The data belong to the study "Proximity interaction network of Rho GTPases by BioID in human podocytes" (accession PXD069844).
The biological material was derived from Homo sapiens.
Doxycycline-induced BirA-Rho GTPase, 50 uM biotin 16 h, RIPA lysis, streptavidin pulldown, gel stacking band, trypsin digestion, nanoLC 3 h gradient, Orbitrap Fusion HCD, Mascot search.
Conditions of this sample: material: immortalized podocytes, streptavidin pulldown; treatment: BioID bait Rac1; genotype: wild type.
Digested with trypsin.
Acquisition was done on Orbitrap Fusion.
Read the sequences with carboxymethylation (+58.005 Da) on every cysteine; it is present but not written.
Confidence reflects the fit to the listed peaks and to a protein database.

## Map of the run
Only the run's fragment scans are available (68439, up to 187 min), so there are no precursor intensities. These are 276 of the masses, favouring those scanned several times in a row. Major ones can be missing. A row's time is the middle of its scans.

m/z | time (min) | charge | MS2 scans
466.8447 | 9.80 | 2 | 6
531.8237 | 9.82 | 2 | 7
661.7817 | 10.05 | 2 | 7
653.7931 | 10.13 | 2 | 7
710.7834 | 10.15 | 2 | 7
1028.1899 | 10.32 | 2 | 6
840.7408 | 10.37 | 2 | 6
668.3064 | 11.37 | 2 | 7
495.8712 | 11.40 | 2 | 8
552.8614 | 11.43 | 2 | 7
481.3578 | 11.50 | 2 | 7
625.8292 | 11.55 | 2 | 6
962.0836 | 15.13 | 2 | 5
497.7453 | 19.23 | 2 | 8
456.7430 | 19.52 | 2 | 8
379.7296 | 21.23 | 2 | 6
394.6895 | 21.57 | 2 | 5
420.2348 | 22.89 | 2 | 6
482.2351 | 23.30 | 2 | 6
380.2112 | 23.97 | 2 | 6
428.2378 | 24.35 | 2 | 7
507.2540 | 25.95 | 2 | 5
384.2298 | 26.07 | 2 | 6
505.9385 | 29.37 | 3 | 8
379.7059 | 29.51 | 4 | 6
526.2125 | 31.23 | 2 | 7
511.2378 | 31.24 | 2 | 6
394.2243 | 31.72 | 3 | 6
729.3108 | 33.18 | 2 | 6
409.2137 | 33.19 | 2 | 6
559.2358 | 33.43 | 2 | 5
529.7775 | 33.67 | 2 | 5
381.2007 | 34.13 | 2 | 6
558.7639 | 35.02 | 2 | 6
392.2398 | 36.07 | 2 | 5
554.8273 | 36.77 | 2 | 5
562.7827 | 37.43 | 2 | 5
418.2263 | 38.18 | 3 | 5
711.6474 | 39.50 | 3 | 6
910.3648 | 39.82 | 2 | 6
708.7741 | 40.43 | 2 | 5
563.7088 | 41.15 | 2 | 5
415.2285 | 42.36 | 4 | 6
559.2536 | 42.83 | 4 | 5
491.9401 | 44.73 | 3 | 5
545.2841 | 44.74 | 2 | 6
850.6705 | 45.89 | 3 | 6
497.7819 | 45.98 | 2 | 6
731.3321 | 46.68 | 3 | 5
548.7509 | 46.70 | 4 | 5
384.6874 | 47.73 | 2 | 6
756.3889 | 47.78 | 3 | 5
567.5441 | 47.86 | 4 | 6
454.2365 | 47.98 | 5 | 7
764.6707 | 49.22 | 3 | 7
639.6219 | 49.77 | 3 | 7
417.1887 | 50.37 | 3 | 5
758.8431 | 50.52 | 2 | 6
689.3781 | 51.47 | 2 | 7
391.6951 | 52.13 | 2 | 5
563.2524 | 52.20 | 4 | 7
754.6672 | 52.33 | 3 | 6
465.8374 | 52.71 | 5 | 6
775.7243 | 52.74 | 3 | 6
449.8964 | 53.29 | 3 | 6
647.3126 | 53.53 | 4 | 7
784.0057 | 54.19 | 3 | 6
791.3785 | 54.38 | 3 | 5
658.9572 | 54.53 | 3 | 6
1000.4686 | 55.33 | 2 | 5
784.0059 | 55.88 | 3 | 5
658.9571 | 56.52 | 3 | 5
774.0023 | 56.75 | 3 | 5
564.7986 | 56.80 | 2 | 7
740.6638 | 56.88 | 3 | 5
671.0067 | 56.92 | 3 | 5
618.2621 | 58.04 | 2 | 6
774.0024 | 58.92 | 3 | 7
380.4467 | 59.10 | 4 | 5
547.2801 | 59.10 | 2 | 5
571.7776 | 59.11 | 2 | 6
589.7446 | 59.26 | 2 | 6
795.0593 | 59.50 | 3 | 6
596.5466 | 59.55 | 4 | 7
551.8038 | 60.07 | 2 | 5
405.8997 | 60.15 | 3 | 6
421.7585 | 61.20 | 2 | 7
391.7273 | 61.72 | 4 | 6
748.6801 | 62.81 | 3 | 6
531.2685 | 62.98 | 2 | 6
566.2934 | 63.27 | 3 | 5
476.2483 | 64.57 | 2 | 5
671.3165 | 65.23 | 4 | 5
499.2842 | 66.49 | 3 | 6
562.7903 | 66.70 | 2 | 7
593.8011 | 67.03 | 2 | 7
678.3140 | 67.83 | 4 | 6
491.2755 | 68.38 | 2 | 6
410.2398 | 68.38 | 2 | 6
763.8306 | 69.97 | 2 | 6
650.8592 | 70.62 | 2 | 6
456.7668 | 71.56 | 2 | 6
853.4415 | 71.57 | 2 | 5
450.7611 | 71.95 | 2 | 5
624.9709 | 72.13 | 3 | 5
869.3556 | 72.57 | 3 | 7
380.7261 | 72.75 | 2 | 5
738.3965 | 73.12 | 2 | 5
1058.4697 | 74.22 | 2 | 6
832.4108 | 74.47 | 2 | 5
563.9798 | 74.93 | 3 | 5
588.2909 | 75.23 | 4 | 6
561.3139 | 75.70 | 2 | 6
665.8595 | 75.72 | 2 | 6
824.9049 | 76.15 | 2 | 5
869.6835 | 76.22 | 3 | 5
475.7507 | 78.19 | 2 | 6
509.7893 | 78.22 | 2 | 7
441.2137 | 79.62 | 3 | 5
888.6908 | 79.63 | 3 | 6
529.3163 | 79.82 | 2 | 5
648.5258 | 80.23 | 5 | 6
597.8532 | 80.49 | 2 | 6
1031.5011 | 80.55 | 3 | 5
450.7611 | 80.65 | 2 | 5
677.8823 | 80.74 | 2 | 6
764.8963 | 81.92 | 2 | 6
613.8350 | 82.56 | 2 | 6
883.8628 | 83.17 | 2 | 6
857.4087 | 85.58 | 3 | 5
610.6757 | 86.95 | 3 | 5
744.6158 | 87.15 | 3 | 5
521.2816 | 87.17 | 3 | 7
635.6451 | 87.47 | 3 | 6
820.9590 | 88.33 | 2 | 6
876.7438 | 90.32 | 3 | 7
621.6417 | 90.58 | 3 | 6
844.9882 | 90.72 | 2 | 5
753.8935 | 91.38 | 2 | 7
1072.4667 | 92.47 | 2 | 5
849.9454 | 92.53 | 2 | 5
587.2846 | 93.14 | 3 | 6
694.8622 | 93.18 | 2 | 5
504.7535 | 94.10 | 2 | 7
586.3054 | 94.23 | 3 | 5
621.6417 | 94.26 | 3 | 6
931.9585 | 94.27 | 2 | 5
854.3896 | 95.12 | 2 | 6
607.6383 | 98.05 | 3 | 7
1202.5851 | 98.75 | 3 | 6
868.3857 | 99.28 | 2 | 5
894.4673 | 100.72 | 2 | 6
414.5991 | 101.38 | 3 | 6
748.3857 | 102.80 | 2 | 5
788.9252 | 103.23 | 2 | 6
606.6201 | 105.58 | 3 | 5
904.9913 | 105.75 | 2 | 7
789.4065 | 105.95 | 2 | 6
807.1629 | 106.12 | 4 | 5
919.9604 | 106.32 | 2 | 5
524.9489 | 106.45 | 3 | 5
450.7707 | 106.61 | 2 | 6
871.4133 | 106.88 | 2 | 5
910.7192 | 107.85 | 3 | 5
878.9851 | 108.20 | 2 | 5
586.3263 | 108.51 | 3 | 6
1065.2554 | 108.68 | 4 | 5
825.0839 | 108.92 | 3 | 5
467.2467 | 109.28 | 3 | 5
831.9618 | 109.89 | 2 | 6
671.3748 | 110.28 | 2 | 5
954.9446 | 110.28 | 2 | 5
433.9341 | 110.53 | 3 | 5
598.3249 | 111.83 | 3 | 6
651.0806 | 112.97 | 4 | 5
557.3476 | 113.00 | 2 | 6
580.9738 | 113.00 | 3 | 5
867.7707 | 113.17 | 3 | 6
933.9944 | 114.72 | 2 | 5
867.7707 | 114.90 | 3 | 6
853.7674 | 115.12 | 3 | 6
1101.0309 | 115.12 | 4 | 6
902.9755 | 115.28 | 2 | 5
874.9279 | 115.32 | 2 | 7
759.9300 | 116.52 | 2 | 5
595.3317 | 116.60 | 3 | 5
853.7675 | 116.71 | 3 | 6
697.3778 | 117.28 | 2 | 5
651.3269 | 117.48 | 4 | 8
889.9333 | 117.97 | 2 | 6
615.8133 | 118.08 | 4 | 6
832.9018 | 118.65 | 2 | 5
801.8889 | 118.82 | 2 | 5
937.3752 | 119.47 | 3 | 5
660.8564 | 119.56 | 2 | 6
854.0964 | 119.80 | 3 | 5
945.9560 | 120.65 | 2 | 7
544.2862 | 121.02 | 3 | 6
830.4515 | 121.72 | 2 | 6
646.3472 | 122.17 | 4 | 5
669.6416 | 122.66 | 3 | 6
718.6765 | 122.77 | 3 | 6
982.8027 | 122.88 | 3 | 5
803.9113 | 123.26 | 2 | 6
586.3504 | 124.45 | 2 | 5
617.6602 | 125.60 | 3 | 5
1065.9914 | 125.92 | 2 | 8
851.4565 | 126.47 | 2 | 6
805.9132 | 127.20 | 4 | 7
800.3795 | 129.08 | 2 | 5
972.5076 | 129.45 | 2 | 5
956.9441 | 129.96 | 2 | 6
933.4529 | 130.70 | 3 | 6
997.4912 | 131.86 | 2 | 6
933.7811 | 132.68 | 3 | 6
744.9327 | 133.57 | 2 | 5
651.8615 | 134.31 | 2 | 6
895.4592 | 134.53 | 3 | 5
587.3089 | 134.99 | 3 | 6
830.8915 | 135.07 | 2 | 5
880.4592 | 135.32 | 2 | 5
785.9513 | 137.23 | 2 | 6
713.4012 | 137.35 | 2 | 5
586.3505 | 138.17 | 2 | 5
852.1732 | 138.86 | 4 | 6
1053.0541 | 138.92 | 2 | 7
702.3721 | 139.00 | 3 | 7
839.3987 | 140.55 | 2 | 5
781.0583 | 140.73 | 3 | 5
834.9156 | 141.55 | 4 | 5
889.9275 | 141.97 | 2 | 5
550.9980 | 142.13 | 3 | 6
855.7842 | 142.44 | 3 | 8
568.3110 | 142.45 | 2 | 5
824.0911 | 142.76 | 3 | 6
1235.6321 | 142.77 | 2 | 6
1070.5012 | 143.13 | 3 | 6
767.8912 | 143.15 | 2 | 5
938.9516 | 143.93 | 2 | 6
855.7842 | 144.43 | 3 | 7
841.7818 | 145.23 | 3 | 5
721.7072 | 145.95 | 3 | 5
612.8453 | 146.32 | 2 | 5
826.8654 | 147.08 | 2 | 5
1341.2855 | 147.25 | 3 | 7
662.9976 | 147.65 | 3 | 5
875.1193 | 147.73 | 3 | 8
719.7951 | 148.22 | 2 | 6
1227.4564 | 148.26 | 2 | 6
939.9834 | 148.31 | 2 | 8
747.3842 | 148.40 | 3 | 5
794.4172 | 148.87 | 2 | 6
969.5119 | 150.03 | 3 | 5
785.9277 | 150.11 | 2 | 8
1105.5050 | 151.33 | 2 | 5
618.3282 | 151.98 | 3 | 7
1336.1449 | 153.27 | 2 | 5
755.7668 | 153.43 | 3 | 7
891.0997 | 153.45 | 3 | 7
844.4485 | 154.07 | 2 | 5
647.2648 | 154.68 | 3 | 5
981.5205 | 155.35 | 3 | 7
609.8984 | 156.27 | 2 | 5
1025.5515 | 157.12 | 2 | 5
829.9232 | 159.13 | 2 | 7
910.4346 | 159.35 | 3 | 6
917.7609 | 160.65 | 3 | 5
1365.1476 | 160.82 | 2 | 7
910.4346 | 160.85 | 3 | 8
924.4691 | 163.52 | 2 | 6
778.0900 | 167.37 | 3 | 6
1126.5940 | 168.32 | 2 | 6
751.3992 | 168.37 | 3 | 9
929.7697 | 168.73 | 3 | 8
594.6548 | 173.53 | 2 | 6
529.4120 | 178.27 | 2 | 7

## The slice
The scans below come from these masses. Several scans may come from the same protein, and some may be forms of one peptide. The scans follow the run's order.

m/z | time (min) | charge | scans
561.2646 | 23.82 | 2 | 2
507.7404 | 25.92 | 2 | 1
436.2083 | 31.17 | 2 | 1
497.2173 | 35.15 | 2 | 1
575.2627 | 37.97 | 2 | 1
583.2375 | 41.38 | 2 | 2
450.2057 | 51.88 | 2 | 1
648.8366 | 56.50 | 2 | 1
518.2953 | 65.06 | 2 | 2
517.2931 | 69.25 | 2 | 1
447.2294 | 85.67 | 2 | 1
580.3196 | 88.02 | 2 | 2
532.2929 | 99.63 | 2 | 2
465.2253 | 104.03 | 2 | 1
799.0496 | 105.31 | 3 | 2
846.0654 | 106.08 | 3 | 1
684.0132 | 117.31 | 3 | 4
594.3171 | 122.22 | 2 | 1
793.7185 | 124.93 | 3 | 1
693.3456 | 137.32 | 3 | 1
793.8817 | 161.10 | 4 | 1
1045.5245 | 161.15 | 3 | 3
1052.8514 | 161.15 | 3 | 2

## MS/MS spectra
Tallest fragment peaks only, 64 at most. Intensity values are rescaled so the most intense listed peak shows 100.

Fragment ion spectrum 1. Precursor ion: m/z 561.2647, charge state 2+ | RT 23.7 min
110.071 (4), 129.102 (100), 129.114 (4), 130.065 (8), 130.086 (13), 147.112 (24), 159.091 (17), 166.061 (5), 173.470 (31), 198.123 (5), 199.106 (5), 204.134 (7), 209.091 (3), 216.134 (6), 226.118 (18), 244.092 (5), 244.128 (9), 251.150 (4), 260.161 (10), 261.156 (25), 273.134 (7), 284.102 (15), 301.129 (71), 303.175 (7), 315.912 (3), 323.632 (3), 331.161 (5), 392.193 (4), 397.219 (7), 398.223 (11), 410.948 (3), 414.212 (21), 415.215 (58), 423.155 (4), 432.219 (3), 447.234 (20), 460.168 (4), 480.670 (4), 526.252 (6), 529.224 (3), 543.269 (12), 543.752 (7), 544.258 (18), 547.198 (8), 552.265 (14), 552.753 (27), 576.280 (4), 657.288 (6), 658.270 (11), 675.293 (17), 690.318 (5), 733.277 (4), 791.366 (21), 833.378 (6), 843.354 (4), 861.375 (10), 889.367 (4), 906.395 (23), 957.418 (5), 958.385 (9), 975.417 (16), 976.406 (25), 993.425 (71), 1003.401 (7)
Possible sequences:
1. KSDTNEWNK, probability 99%
What each peak is: 129.102 = y1-H2O | 301.129 = internal WN | 993.425 = y8 | 552.753 = parent-NH3^2+ | 261.156 = y2 | 976.406 = y8-NH3 | 147.112 = y1 | 906.395 = y7 | 791.366 = y6 | 447.234 = y3 | 675.293 = b6 | 159.091 = W immonium | 975.417 = b8 | 130.086 = y1-NH3 | 658.270 = b6-NH3 | 861.375 = b7 | 244.128 = y2-NH3 | 958.385 = b8-NH3 | 273.134 = internal WN-CO | 833.378 = a7 | 216.134 = b2 | 657.288 = b6-H2O | 198.123 = b2-H2O | 690.318 = y5 | 331.161 = b3 | 199.106 = b2-NH3 | 244.092 = internal NE | 576.280 = y4 | 889.367 = y7-NH3 | 460.168 = internal DTNE | 529.224 = b5-NH3

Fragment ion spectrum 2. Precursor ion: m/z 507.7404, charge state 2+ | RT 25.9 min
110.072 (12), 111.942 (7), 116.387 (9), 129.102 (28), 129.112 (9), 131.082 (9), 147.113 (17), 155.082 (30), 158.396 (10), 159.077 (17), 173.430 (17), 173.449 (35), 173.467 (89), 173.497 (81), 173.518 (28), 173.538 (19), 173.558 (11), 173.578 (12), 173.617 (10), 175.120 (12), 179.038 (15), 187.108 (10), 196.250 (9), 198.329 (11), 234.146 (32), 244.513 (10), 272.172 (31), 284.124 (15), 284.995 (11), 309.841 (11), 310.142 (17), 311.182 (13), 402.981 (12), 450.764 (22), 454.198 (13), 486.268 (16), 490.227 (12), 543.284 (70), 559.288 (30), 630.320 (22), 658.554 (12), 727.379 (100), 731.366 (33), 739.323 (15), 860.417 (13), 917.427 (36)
Possible sequences:
1. PGETSPPDSK, probability 99%
What each peak is: 543.284 = y5 | 917.427 = y9 | 731.366 = y7 | 234.146 = y2 | 155.082 = b2 | 129.102 = y1-H2O | 630.320 = y6 | 310.142 = internal PPD | 147.113 = y1 | 284.124 = b3 | 860.417 = y8 | 454.198 = b5-H2O

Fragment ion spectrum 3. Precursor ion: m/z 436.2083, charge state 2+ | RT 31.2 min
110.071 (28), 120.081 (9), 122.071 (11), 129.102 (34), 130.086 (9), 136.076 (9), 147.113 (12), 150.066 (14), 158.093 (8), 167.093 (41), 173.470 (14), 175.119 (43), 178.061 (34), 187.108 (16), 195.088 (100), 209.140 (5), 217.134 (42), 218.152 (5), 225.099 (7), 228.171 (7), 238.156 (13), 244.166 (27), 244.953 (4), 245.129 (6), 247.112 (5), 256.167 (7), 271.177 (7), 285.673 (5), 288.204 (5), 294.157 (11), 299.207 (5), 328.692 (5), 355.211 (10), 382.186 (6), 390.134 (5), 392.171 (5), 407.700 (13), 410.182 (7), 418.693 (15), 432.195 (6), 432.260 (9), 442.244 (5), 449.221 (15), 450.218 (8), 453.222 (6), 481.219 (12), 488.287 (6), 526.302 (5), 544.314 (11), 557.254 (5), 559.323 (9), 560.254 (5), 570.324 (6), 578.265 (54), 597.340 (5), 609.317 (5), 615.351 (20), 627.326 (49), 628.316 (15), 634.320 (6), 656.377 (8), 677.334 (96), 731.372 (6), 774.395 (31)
Possible sequences:
1. GHVECLR, probability 99%
What each peak is: 195.088 = b2 | 677.334 = y5 | 578.265 = y4 | 175.119 = y1 | 167.093 = a2 | 110.071 = H immonium | 449.221 = y3 | 407.700 = y6^2+ | 294.157 = b3 | 158.093 = y1-NH3 | 271.177 = y2-NH3 | 432.195 = y3-NH3 | 390.134 = internal VEC | 288.204 = y2 | 560.254 = y4-H2O

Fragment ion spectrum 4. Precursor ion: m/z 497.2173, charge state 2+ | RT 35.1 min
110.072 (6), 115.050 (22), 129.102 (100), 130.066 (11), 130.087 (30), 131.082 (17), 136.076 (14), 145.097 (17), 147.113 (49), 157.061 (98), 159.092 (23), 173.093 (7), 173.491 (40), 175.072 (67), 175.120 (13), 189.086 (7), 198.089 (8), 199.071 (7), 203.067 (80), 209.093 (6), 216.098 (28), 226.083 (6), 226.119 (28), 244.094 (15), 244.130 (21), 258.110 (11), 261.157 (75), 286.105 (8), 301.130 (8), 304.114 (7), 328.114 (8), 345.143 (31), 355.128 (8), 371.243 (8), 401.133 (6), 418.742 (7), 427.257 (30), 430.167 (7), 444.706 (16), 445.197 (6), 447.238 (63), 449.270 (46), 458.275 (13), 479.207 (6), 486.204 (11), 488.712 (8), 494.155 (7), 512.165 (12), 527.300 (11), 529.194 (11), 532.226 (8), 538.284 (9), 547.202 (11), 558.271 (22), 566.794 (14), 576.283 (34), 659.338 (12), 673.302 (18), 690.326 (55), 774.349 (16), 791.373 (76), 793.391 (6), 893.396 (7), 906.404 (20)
Relative to scan 1, this peptide measures about 128.09 Da lighter. The peaks in common include that scan's y1, y2, y3, y4, y5, y6 and y7. Moved by the same mass: that scan's b3 to 203.067 (b2 here), b6 to 547.202 (b5 here).
Possible sequences:
1. SDTNEWNK, probability 99%
What each peak is: 129.102 = y1-H2O | 203.067 = b2 | 791.373 = y6 | 261.157 = y2 | 175.072 = a2 | 447.238 = y3 | 690.326 = y5 | 147.113 = y1 | 576.283 = y4 | 345.143 = internal TNE | 130.087 = y1-NH3 | 216.098 = internal TN | 159.092 = W immonium | 558.271 = y4-H2O | 244.130 = y2-NH3 | 906.404 = y7 | 673.302 = y5-NH3 | 444.706 = y7-H2O^2+ | 774.349 = y6-NH3 | 244.094 = internal NE | 547.202 = b5 | 529.194 = b5-H2O | 198.089 = internal TN-H2O | 301.130 = internal WN | 286.105 = b3-H2O | 488.712 = parent-NH3^2+ | 304.114 = b3 | 445.197 = y7-NH3^2+ | 226.083 = internal NE-H2O | 401.133 = b4-NH3

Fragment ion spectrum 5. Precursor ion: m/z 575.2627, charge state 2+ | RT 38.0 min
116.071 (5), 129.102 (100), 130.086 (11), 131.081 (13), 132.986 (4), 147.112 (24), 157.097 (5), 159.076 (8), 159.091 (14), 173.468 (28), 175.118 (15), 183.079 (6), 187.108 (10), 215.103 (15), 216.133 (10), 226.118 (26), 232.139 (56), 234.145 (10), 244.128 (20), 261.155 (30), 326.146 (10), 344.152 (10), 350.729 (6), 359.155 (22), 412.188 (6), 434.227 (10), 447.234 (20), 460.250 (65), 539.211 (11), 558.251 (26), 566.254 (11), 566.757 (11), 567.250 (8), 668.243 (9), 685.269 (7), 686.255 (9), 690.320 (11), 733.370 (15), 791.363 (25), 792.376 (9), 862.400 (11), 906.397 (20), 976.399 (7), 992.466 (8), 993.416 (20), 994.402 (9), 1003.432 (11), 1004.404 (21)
Against scan 1, the neutral mass is about 28.00 Da heavier. Recurring here: that scan's y1, y2, y3, y5, y6, y7 and y8. Moved by the same mass: that scan's b2 to 244.128, b3 to 359.155.
Possible sequences:
1. [Formyl]-KSDTNEWNK, probability 90%
What each peak is: 129.102 = a1 | 261.155 = y2 | 226.118 = b2-H2O | 791.363 = y6 | 147.112 = y1 | 359.155 = b3 | 993.416 = y8 | 906.397 = y7 | 244.128 = b2 | 447.234 = y3 | 159.091 = W immonium | 690.320 = y5 | 566.757 = parent-NH3^2+ | 566.254 = parent-H2O^2+ | 130.086 = y1-NH3 | 216.133 = a2 | 686.255 = b6-NH3 | 685.269 = b6-H2O | 976.399 = y8-NH3 | 157.097 = b1

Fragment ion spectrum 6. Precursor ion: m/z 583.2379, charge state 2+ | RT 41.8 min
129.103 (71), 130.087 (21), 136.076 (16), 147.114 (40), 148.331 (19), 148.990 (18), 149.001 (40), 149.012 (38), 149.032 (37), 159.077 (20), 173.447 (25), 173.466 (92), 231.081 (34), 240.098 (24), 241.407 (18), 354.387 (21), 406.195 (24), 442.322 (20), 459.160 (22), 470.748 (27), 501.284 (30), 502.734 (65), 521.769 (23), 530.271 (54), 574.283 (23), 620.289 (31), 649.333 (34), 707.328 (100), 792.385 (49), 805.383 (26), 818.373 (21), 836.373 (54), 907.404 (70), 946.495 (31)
Possible sequences:
1. CPAESVDSS[Formyl]GK, probability 45%
2. CPAESVDS[Formyl]SGK, probability 45%
These differ only in where the modification sits.
What each peak is (best match): 707.328 = y7 | 129.103 = y1-H2O | 907.404 = y9 | 502.734 = y10^2+ | 836.373 = y8 | 147.114 = y1 | 231.081 = a2 | 620.289 = y6 | 406.195 = y4 | 459.160 = b4 | 818.373 = y8-H2O | 130.087 = y1-NH3

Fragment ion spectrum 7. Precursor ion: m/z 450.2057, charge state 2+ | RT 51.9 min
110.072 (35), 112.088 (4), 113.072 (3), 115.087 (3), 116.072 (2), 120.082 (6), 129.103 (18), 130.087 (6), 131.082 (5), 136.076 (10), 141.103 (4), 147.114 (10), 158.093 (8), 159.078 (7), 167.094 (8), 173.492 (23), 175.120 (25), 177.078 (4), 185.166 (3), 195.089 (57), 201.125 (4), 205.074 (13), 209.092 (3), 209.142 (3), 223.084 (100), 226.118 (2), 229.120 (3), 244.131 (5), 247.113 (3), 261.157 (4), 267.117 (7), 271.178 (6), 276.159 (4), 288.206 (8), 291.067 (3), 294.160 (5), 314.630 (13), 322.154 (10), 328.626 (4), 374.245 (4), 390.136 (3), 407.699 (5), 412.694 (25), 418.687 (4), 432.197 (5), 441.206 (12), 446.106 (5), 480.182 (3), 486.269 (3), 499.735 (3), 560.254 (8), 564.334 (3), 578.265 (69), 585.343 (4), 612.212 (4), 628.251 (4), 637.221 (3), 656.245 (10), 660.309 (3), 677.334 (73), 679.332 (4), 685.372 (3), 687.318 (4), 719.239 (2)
Compared with scan 3, this peptide measures about 27.99 Da heavier. Shared peaks include scan 3's y1, y2, y4, y5 and y6^2+. Moved by the same mass: that scan's b2 to 223.084, b3 to 322.154.
Possible sequences:
1. [Formyl]-GHVECLR, probability 90%
What each peak is: 223.084 = b2 | 677.334 = y5 | 578.265 = y4 | 195.089 = a2 | 110.072 = H immonium | 175.120 = y1 | 205.074 = b2-H2O | 441.206 = parent-H2O^2+ | 322.154 = b3 | 158.093 = y1-NH3 | 560.254 = y4-H2O | 288.206 = y2 | 271.178 = y2-NH3 | 294.160 = a3 | 407.699 = y6^2+ | 432.197 = y3-NH3 | 201.125 = internal VE-CO | 612.212 = b5 | 112.088 = R-NH3 immonium | 390.136 = internal VEC | 660.309 = y5-NH3 | 291.067 = internal EC | 229.120 = internal VE

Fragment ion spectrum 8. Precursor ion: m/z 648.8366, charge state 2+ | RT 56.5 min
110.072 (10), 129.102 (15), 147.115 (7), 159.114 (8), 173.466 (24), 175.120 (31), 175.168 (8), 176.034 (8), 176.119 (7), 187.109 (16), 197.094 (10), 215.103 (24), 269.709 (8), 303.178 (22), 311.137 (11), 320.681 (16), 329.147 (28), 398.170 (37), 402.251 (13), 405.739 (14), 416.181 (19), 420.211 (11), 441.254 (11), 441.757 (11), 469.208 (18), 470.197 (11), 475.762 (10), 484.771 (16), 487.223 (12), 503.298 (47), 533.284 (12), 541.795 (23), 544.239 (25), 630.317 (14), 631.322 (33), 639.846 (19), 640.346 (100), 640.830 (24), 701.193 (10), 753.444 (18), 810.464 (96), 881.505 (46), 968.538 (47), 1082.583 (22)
Possible sequences:
1. [Formyl]-SVNSAGLHTVQR, probability 90%
What each peak is: 640.346 = y5 | 810.464 = y7 | 503.298 = y4 | 968.538 = y9 | 881.505 = y8 | 398.170 = b4-H2O | 175.120 = y1 | 329.147 = b3 | 544.239 = b6 | 215.103 = b2 | 541.795 = y10^2+ | 303.178 = y2 | 1082.583 = y10 | 416.181 = b4 | 639.846 = parent-H2O^2+ | 753.444 = y6 | 469.208 = b5-H2O | 484.771 = y9^2+ | 187.109 = a2 | 405.739 = y7^2+ | 402.251 = y3 | 487.223 = b5 | 533.284 = y10-NH3^2+ | 441.757 = y8^2+ isotope | 441.254 = y8^2+ | 470.197 = b5-NH3 | 311.137 = b3-H2O | 197.094 = b2-H2O | 475.762 = y9-H2O^2+ | 110.072 = H immonium

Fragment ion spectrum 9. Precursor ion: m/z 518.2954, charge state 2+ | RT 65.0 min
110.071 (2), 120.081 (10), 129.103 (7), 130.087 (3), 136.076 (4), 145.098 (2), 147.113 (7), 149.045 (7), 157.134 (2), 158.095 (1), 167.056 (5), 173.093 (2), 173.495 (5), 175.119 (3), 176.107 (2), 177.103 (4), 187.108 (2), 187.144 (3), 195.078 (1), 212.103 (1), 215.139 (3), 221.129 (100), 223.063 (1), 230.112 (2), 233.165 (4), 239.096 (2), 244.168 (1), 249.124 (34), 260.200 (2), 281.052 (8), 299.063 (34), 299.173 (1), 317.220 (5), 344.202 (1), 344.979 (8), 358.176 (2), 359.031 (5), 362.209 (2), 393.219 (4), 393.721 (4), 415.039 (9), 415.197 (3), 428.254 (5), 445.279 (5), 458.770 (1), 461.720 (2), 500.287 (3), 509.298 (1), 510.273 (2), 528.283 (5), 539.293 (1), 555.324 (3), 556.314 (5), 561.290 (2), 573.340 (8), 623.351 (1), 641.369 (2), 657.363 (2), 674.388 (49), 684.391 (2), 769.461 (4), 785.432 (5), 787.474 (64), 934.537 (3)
Possible sequences:
1. TFITQQGIK, probability 99%
What each peak is: 221.129 = a2 | 787.474 = y7 | 674.388 = y6 | 249.124 = b2 | 120.081 = F immonium | 573.340 = y5 | 147.113 = y1 | 129.103 = y1-H2O | 445.279 = y4 | 317.220 = y3 | 428.254 = y4-NH3 | 556.314 = y5-NH3 | 769.461 = y7-H2O | 415.197 = internal TQQG | 130.087 = y1-NH3 | 187.144 = internal IT-CO | 934.537 = y8 | 215.139 = internal IT | 657.363 = y6-NH3 | 362.209 = b3 | 260.200 = y2 | 358.176 = internal TQQ | 458.770 = y8-H2O^2+ | 509.298 = parent-H2O^2+ | 299.173 = internal QGI | 344.202 = b3-H2O

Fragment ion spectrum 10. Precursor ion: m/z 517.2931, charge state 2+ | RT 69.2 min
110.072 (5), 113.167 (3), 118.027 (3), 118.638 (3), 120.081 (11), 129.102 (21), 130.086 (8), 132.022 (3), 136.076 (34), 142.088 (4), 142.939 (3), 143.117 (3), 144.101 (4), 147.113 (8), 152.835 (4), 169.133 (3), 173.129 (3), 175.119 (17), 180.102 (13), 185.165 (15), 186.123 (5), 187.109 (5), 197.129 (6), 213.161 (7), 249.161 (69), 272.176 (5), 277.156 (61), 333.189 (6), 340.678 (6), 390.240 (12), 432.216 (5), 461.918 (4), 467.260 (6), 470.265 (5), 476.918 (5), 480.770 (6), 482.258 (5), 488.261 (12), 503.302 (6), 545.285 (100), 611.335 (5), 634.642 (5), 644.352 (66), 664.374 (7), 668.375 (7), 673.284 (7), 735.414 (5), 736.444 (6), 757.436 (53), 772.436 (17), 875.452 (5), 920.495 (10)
Possible sequences:
1. LYLVGGAQGR, probability 99%
What each peak is: 545.285 = y6 | 249.161 = a2 | 644.352 = y7 | 277.156 = b2 | 757.436 = y8 | 136.076 = Y immonium | 175.119 = y1 | 185.165 = internal LV-CO | 390.240 = b3 | 488.261 = y5 | 920.495 = y9 | 213.161 = internal LV

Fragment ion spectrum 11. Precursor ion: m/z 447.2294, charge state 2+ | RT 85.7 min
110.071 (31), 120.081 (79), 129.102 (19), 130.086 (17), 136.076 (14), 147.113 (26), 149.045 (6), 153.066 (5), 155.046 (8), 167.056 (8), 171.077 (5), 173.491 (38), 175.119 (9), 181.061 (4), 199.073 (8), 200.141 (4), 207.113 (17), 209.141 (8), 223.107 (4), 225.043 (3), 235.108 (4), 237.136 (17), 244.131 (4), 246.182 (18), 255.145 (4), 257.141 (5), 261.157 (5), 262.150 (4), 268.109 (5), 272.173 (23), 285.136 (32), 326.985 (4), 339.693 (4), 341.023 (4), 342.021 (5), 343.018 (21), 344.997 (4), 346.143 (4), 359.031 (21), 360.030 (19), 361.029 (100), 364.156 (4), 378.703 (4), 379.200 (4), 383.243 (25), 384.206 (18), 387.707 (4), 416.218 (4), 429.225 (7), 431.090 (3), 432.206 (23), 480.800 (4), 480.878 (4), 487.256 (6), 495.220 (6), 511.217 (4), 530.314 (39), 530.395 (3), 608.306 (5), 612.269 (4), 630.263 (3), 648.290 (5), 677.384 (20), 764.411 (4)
Possible sequences:
1. [Formyl]-TSFFHVK, probability 85%
2. anything else, probability 15%
What each peak is: 120.081 = F immonium | 530.314 = y4 | 110.071 = H immonium | 147.113 = y1 | 383.243 = y3 | 432.206 = internal FFH | 677.384 = y5 | 129.102 = y1-H2O | 384.206 = internal FHV | 246.182 = y2 | 130.086 = y1-NH3 | 199.073 = b2-H2O | 257.141 = y4-NH3^2+ | 648.290 = b5 | 346.143 = b3-H2O | 364.156 = b3 | 764.411 = y6 | 511.217 = b4 | 630.263 = b5-H2O

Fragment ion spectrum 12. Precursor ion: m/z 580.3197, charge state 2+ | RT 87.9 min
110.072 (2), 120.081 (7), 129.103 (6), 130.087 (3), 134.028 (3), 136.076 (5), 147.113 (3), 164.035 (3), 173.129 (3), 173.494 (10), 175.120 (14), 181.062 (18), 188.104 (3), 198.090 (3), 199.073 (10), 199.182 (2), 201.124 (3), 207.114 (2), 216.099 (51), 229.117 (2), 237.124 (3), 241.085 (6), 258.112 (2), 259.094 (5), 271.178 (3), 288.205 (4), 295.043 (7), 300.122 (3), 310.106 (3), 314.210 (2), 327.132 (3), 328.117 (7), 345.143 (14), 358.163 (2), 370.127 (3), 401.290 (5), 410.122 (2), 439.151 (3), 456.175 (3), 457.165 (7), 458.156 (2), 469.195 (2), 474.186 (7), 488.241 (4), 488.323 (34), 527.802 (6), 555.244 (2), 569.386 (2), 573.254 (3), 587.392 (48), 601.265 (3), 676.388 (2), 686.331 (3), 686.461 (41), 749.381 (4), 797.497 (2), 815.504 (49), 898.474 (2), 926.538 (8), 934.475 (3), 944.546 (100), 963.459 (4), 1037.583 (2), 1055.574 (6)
Possible sequences:
1. SQEEVVSLLR, probability 99%
What each peak is: 944.546 = y8 | 216.099 = b2 | 815.504 = y7 | 587.392 = y5 | 686.461 = y6 | 488.323 = y4 | 175.120 = y1 | 345.143 = b3 | 199.073 = b2-NH3 | 926.538 = y8-H2O | 474.186 = b4 | 328.117 = b3-NH3 | 1055.574 = y9-NH3 | 241.085 = internal EE-H2O | 527.802 = y9-H2O^2+ | 401.290 = y3 | 259.094 = internal EE | 288.205 = y2 | 198.090 = b2-H2O | 188.104 = a2 | 456.175 = b4-H2O | 201.124 = internal SL | 173.129 = internal SL-CO | 573.254 = b5 | 271.178 = y2-NH3 | 327.132 = b3-H2O | 314.210 = internal SLL | 555.244 = b5-H2O | 258.112 = internal QE | 358.163 = internal EEV | 797.497 = y7-H2O | 569.386 = y5-H2O

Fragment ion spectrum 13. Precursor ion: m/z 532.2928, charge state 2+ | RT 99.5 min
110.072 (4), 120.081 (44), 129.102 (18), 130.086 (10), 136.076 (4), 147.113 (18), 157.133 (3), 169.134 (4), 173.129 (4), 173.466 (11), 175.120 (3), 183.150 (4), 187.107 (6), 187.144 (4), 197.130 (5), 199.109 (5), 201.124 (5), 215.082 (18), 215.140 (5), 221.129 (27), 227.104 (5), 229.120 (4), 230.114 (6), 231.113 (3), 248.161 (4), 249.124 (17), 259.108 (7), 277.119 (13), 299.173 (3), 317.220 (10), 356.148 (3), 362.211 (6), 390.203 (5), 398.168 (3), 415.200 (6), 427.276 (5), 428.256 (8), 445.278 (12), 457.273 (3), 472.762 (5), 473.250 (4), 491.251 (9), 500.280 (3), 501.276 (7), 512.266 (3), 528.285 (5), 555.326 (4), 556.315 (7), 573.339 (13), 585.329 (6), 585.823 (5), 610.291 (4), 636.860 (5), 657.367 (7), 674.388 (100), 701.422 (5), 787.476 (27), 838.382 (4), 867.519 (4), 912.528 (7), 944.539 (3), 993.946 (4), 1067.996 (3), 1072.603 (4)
Against scan 9, the neutral mass is about 27.99 Da heavier. Recurring here: scan 9's y1, y3, y4, y5, y6 and y7. Moved by the same mass: that scan's b2 to 277.119, b3 to 390.203.
Possible sequences:
1. [Formyl]-TFITQQGIK, probability 90%
What each peak is: 674.388 = y6 | 120.081 = F immonium | 787.476 = y7 | 147.113 = y1 | 129.102 = y1-H2O | 249.124 = a2 | 573.339 = y5 | 277.119 = b2 | 445.278 = y4 | 130.086 = y1-NH3 | 317.220 = y3 | 491.251 = b4 | 428.256 = y4-NH3 | 657.367 = y6-NH3 | 556.315 = y5-NH3 | 259.108 = b2-H2O | 230.114 = internal TQ | 362.211 = a3 | 390.203 = b3 | 215.140 = internal IT | 197.130 = internal IT-H2O | 187.144 = internal IT-CO | 299.173 = internal QGI

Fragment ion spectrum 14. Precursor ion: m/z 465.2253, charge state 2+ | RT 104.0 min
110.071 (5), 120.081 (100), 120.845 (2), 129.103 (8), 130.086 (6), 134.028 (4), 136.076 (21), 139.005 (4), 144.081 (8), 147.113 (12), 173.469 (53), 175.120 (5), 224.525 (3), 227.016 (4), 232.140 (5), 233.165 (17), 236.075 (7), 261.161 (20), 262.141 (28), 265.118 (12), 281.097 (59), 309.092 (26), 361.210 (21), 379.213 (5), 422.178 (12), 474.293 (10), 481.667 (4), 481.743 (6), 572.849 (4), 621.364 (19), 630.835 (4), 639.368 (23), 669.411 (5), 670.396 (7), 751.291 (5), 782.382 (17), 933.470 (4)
Possible sequences:
1. FCFLVDK, probability 99%
What each peak is: 120.081 = F immonium | 281.097 = a2 | 262.141 = y2 | 309.092 = b2 | 361.210 = y3 | 261.161 = internal FL | 621.364 = y5 | 782.382 = y6 | 233.165 = internal FL-CO | 147.113 = y1 | 422.178 = internal CFL | 474.293 = y4 | 129.103 = y1-H2O | 130.086 = y1-NH3

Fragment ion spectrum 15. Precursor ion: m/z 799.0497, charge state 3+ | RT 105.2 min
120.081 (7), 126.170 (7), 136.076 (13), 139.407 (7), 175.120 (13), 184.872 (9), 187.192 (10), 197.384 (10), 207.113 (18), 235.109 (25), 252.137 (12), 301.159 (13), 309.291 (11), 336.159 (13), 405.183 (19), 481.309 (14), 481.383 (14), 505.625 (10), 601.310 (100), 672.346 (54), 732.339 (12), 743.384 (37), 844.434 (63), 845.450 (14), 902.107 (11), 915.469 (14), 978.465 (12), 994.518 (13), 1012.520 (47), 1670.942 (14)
Possible sequences:
1. AYTSPLIDM[Oxidation]FNNPATAAPNSQR, probability 90%
What each peak is: 601.310 = y5 | 844.434 = y8 | 672.346 = y6 | 1012.520 = y10 | 743.384 = y7 | 235.109 = b2 | 405.183 = b4-H2O | 207.113 = a2 | 915.469 = y9 | 336.159 = b3 | 175.120 = y1 | 994.518 = y10-H2O | 301.159 = y5^2+ | 136.076 = Y immonium | 978.465 = y18-NH3^2+ | 120.081 = F immonium

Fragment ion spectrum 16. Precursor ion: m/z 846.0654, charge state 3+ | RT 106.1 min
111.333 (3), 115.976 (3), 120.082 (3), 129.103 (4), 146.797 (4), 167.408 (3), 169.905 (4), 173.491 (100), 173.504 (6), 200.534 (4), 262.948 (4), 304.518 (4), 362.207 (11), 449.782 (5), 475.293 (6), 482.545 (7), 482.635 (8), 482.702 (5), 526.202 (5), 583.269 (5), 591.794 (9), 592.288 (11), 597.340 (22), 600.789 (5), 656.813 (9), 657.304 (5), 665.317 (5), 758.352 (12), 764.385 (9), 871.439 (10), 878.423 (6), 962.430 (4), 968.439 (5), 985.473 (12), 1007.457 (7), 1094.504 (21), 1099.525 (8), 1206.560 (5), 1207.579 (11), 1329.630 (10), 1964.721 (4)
Possible sequences:
1. [Formyl]-RAELVCLNNTEISENSSDLSQK, probability 70%
2. anything else, probability 30%
What each peak is: 597.340 = b5 | 1094.504 = y10 | 985.473 = b8 | 758.352 = b6 | 362.207 = y3 | 592.288 = b10-NH3^2+ | 1207.579 = y11 | 1329.630 = b11 | 871.439 = b7 | 764.385 = y7 | 591.794 = b10-H2O^2+ | 1099.525 = b9 | 1007.457 = y9 | 878.423 = y8 | 475.293 = y4 | 600.789 = b10^2+ | 665.317 = b11^2+ | 968.439 = b8-NH3 | 129.103 = y1-H2O

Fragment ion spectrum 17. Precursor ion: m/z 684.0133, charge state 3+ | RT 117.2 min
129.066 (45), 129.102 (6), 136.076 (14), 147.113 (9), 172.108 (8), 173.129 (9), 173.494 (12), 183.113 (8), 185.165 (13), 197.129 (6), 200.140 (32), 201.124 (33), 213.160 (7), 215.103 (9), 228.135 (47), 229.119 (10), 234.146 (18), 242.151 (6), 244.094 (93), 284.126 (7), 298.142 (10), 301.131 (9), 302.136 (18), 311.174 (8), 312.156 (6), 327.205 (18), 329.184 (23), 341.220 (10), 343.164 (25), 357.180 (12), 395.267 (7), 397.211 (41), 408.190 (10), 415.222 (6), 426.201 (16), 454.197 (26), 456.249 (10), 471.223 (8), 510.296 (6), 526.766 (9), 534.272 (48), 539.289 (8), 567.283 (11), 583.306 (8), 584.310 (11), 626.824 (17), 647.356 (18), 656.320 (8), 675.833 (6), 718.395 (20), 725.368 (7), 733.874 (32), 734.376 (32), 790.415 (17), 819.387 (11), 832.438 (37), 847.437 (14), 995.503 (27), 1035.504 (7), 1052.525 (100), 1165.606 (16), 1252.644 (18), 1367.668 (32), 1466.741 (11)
Possible sequences:
1. GADLNLVDSLGYNALHYSK, probability 99%
What each peak is: 1052.525 = y9 | 244.094 = b3 | 534.272 = y4 | 228.135 = internal LN | 129.066 = b2 | 397.211 = y3 | 832.438 = y7 | 201.124 = internal SL | 200.140 = internal LN-CO | 734.376 = y13^2+ isotope | 733.874 = y13^2+ | 1367.668 = y12 | 995.503 = y8 | 454.197 = b5-NH3 | 343.164 = internal DLN | 329.184 = a4 | 718.395 = y6 | 647.356 = y5 | 234.146 = y2 | 327.205 = internal NLV | 1252.644 = y11 | 302.136 = internal VDS | 790.415 = y14^2+ | 626.824 = y11^2+ | 1165.606 = y10 | 136.076 = Y immonium | 847.437 = y15^2+ | 185.165 = internal LV-CO | 357.180 = b4 | 584.310 = b6 | 567.283 = b6-NH3 | 1466.741 = y13 | 341.220 = internal LNL | 456.249 = internal DLNL | 229.119 = internal DL | 301.131 = internal HY | 147.113 = y1 | 526.766 = y9^2+ | 173.129 = internal SL-CO | 215.103 = internal VD | 183.113 = internal SL-H2O | 583.306 = y10^2+ | 471.223 = b5 | 284.126 = internal VDS-H2O | 1035.504 = y9-NH3 | 213.160 = internal LV | 129.102 = y1-H2O | 415.222 = internal LVDS

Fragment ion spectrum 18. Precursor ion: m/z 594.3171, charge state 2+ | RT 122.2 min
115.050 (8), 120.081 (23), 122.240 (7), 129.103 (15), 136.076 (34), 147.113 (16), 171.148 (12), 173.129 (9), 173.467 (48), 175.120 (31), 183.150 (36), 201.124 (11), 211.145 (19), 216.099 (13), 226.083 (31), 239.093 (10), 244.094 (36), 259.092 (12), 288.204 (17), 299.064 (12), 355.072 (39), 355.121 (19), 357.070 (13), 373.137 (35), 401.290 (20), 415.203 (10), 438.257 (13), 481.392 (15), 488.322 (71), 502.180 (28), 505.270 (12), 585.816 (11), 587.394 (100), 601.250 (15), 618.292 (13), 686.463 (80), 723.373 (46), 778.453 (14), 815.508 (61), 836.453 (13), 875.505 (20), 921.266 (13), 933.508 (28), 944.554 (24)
Compared with scan 12, the neutral mass is about 27.99 Da heavier. The peaks in common include that scan's y1, y2, y3, y4, y5, y6, y7 and y8. Moved by the same mass: scan 12's b2 to 244.094, b3 to 373.137, b4 to 502.180, b5 to 601.250.
Possible sequences:
1. [Formyl]-SQEEVVSLLR, probability 85%
2. anything else, probability 15%
What each peak is: 587.394 = y5 | 686.463 = y6 | 488.322 = y4 | 815.508 = y7 | 244.094 = b2 | 373.137 = b3 | 226.083 = b2-H2O | 175.120 = y1 | 502.180 = b4 | 944.554 = y8 | 401.290 = y3 | 355.121 = b3-H2O | 288.204 = y2 | 601.250 = b5 | 216.099 = a2 | 259.092 = internal EE | 585.816 = parent-NH3^2+ | 201.124 = internal SL | 173.129 = internal SL-CO

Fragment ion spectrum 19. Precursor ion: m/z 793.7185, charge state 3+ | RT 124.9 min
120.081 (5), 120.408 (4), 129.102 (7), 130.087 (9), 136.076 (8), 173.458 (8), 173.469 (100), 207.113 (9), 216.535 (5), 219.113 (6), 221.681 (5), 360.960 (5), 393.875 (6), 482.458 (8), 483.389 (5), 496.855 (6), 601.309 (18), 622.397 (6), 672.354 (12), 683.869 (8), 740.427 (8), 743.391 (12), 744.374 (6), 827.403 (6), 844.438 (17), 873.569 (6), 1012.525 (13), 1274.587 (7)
Relative to scan 15, this peptide measures about 15.99 Da lighter. Shared peaks include that scan's y5, y6, y7, y8 and y10.
Possible sequences:
1. AYTSPLIDMFNNPATAAPNSQR, probability 60%
2. anything else, probability 40%
What each peak is: 601.309 = y5 | 844.438 = y8 | 1012.525 = y10 | 672.354 = y6 | 743.391 = y7 | 207.113 = a2 | 136.076 = Y immonium | 827.403 = y8-NH3 | 120.081 = F immonium

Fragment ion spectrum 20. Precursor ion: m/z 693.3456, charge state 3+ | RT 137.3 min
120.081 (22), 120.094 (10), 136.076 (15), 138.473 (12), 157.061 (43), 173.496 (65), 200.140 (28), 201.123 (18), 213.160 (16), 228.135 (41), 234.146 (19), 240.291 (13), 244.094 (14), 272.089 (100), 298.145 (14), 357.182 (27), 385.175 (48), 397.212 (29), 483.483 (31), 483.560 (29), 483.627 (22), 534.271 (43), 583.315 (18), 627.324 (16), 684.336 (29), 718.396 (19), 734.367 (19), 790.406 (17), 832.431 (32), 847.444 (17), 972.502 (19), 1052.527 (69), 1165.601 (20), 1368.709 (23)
Compared with scan 17, the neutral mass is about 28.00 Da heavier. Shared peaks include that scan's y4, y6, y7, y9, y10, y10^2+, y14^2+ and y15^2+. Shifted by that mass: scan 17's b2 to 157.061, b3 to 272.089, b4 to 385.175.
Possible sequences:
1. [Formyl]-GADLNLVDSLGYNALHYSK, probability 90%
What each peak is: 272.089 = b3 | 1052.527 = y9 | 385.175 = b4 | 157.061 = b2 | 534.271 = y4 | 228.135 = internal LN | 832.431 = y7 | 397.212 = y3 | 684.336 = y12^2+ | 200.140 = internal LN-CO | 357.182 = a4 | 1165.601 = y10 | 718.396 = y6 | 234.146 = y2 | 201.123 = internal SL | 583.315 = y10^2+ | 790.406 = y14^2+ | 847.444 = y15^2+ | 213.160 = internal LV | 136.076 = Y immonium | 244.094 = a3

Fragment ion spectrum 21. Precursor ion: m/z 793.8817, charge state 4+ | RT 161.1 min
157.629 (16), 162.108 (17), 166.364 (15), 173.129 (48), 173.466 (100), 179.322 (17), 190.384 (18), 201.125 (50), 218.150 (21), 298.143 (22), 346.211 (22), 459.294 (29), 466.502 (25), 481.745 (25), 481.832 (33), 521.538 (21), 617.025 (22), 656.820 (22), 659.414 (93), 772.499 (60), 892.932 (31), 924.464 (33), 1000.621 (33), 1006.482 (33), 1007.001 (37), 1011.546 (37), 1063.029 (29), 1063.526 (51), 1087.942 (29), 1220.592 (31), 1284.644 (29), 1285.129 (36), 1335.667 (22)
Possible sequences:
1. LSDSTTGADSLLDISSEADQQDLLSLLQAK with a calcium ion in place of two protons (+37.947 Da); the site is not settled, probability 40%
2. anything else, probability 60%
What each peak is: 659.414 = y6 | 772.499 = y7 | 1063.526 = y19^2+ isotope | 201.125 = b2 | 173.129 = a2 | 1006.482 = y18^2+ | 1000.621 = y9 | 1220.592 = y22^2+ | 1284.644 = y24^2+ | 459.294 = y4 | 1063.029 = y19^2+ | 298.143 = b3-H2O | 346.211 = y3 | 218.150 = y2

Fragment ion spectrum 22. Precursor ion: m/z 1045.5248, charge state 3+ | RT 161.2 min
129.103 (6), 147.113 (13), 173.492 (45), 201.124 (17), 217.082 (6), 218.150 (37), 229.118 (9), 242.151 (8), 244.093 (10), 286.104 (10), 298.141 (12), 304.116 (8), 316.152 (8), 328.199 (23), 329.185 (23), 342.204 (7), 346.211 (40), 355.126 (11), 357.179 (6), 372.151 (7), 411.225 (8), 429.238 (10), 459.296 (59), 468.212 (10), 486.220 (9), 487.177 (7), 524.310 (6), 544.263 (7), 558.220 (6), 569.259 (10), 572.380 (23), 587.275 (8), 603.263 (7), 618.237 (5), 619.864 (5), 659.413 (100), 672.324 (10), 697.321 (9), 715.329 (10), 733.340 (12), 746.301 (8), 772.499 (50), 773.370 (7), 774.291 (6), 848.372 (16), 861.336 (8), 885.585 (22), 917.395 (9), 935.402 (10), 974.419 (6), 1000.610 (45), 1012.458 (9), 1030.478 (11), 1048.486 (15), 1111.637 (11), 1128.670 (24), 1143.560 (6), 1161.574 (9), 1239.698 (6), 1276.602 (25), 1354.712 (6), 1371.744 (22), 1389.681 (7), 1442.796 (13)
Possible sequences:
1. LSDSTTGADSLLDISSEADQQDLLSLLQAK, probability 99%
What each peak is: 659.413 = y6 | 459.296 = y4 | 772.499 = y7 | 1000.610 = y9 | 346.211 = y3 | 218.150 = y2 | 1276.602 = b13 | 1128.670 = y10 | 572.380 = y5 | 328.199 = y3-H2O | 329.185 = y3-NH3 | 1371.744 = y12 | 885.585 = y8 | 201.124 = b2 | 848.372 = b9 | 1048.486 = b11 | 1442.796 = y13 | 147.113 = y1 | 298.141 = b3-H2O | 733.340 = b8 | 1030.478 = b11-H2O | 1111.637 = y10-NH3 | 286.104 = internal DST-H2O | 429.238 = internal DSLL | 935.402 = b10 | 244.093 = internal DQ | 715.329 = b8-H2O | 1161.574 = b12 | 229.118 = internal LD | 486.220 = b5-H2O | 917.395 = b10-H2O | 242.151 = internal LQ | 316.152 = b3 | 587.275 = b6-H2O | 304.116 = internal DST | 372.151 = internal DQQ | 342.204 = internal LLD | 1389.681 = b14 | 217.082 = internal SE | 129.103 = y1-H2O | 1239.698 = y11-NH3 | 357.179 = internal QDL | 1143.560 = b12-H2O | 619.864 = y11-H2O^2+

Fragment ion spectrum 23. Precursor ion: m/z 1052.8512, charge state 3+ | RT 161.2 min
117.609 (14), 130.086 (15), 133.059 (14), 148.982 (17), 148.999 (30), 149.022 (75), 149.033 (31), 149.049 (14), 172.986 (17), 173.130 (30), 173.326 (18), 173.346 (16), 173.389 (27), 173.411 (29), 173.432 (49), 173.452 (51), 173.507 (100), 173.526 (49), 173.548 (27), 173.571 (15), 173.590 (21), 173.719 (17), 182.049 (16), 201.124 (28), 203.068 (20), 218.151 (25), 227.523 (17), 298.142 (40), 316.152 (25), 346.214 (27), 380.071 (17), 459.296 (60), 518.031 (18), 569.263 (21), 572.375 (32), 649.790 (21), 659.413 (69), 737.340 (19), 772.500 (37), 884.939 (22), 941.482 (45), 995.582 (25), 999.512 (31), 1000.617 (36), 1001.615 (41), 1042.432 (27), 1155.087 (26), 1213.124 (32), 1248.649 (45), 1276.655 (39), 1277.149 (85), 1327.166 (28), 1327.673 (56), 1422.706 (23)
Possible sequences:
1. LSDSTTGADSLLDISSEADQQDLLSLLQAK plus a sodium ion in place of a proton (+21.982 Da), site not determined, probability 40%
2. anything else, probability 60%
What each peak is: 1277.149 = y24^2+ isotope | 659.413 = y6 | 459.296 = y4 | 1327.673 = y25^2+ isotope | 1001.615 = y9 isotope | 298.142 = b3-H2O | 1276.655 = y24^2+ | 772.500 = y7 | 1000.617 = y9 | 572.375 = y5 | 173.130 = a2 | 201.124 = b2 | 1327.166 = y25^2+ | 346.214 = y3 | 1155.087 = y21^2+ | 218.151 = y2 | 316.152 = b3 | 130.086 = y1-NH3

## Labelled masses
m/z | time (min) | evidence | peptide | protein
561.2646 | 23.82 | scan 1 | KSDTNEWNK | RAI14
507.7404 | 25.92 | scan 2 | PGETSPPDSK | RAI14
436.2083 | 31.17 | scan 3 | GHVECLR | RAI14
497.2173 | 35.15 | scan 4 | SDTNEWNK | RAI14
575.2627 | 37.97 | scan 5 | [Formyl]-KSDTNEWNK | RAI14
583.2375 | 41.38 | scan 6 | CPAESVDSS[Formyl]GK (site uncertain) | RAI14
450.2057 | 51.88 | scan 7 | [Formyl]-GHVECLR | RAI14
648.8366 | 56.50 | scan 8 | [Formyl]-SVNSAGLHTVQR | PARD3
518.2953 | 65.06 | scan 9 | TFITQQGIK | AP2M1
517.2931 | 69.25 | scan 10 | LYLVGGAQGR | EFNB3
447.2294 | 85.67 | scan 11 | [Formyl]-TSFFHVK | AP2M1
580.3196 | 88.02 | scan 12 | SQEEVVSLLR | PARD3
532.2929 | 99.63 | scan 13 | [Formyl]-TFITQQGIK | AP2M1
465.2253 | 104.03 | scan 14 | FCFLVDK | BAIAP2L1
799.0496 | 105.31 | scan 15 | AYTSPLIDM[Oxidation]FNNPATAAPNSQR | BAIAP2L1
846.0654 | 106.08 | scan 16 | [Formyl]-RAELVCLNNTEISENSSDLSQK (uncertain) | RAI14, if the peptide is right
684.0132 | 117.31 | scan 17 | GADLNLVDSLGYNALHYSK | RAI14
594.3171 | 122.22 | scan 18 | [Formyl]-SQEEVVSLLR | PARD3
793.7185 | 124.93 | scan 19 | AYTSPLIDMFNNPATAAPNSQR (uncertain) | BAIAP2L1, if the peptide is right
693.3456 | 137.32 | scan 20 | [Formyl]-GADLNLVDSLGYNALHYSK | RAI14
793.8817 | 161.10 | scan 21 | LSDSTTGADSLLDISSEADQQDLLSLLQAK plus a calcium ion in place of two protons (+37.947 Da), site not determined (only a guess) | RAI14, if the peptide is right
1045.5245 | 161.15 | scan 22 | LSDSTTGADSLLDISSEADQQDLLSLLQAK | RAI14
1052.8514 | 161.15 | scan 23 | LSDSTTGADSLLDISSEADQQDLLSLLQAK with a sodium ion in place of a proton (+21.982 Da) (unlocalised) (only a guess) | RAI14, if the peptide is right

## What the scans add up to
- Scans 1, 2, 3, 4, 5, 6, 7, 17, 20 and 22: 7 peptides of Ankycorbin (RAI14, Q9P0K7). These scans cover residues 10-18, 64-70, 110-120, 208-226, 326-355 and 401-410 of its 980 residues. Scans 16, 21 and 23 may belong here too.
- Scans 8, 12 and 18: 2 peptides of Partitioning defective 3 homolog (PARD3, Q8TEW0). These scans cover residues 393-404 and 523-532 of its 1356 residues.
- Scans 9, 11 and 13: 2 peptides of AP-2 complex subunit mu (AP2M1, Q96CW1). These scans cover residues 53-59 and 131-139 of its 435 residues.
- Scans 14 and 15: 2 peptides of BAR/IMD domain-containing adapter protein 2-like 1 (BAIAP2L1, Q9UHR4). These scans cover residues 193-199 and 292-313 of its 511 residues. Scan 19 may belong here too.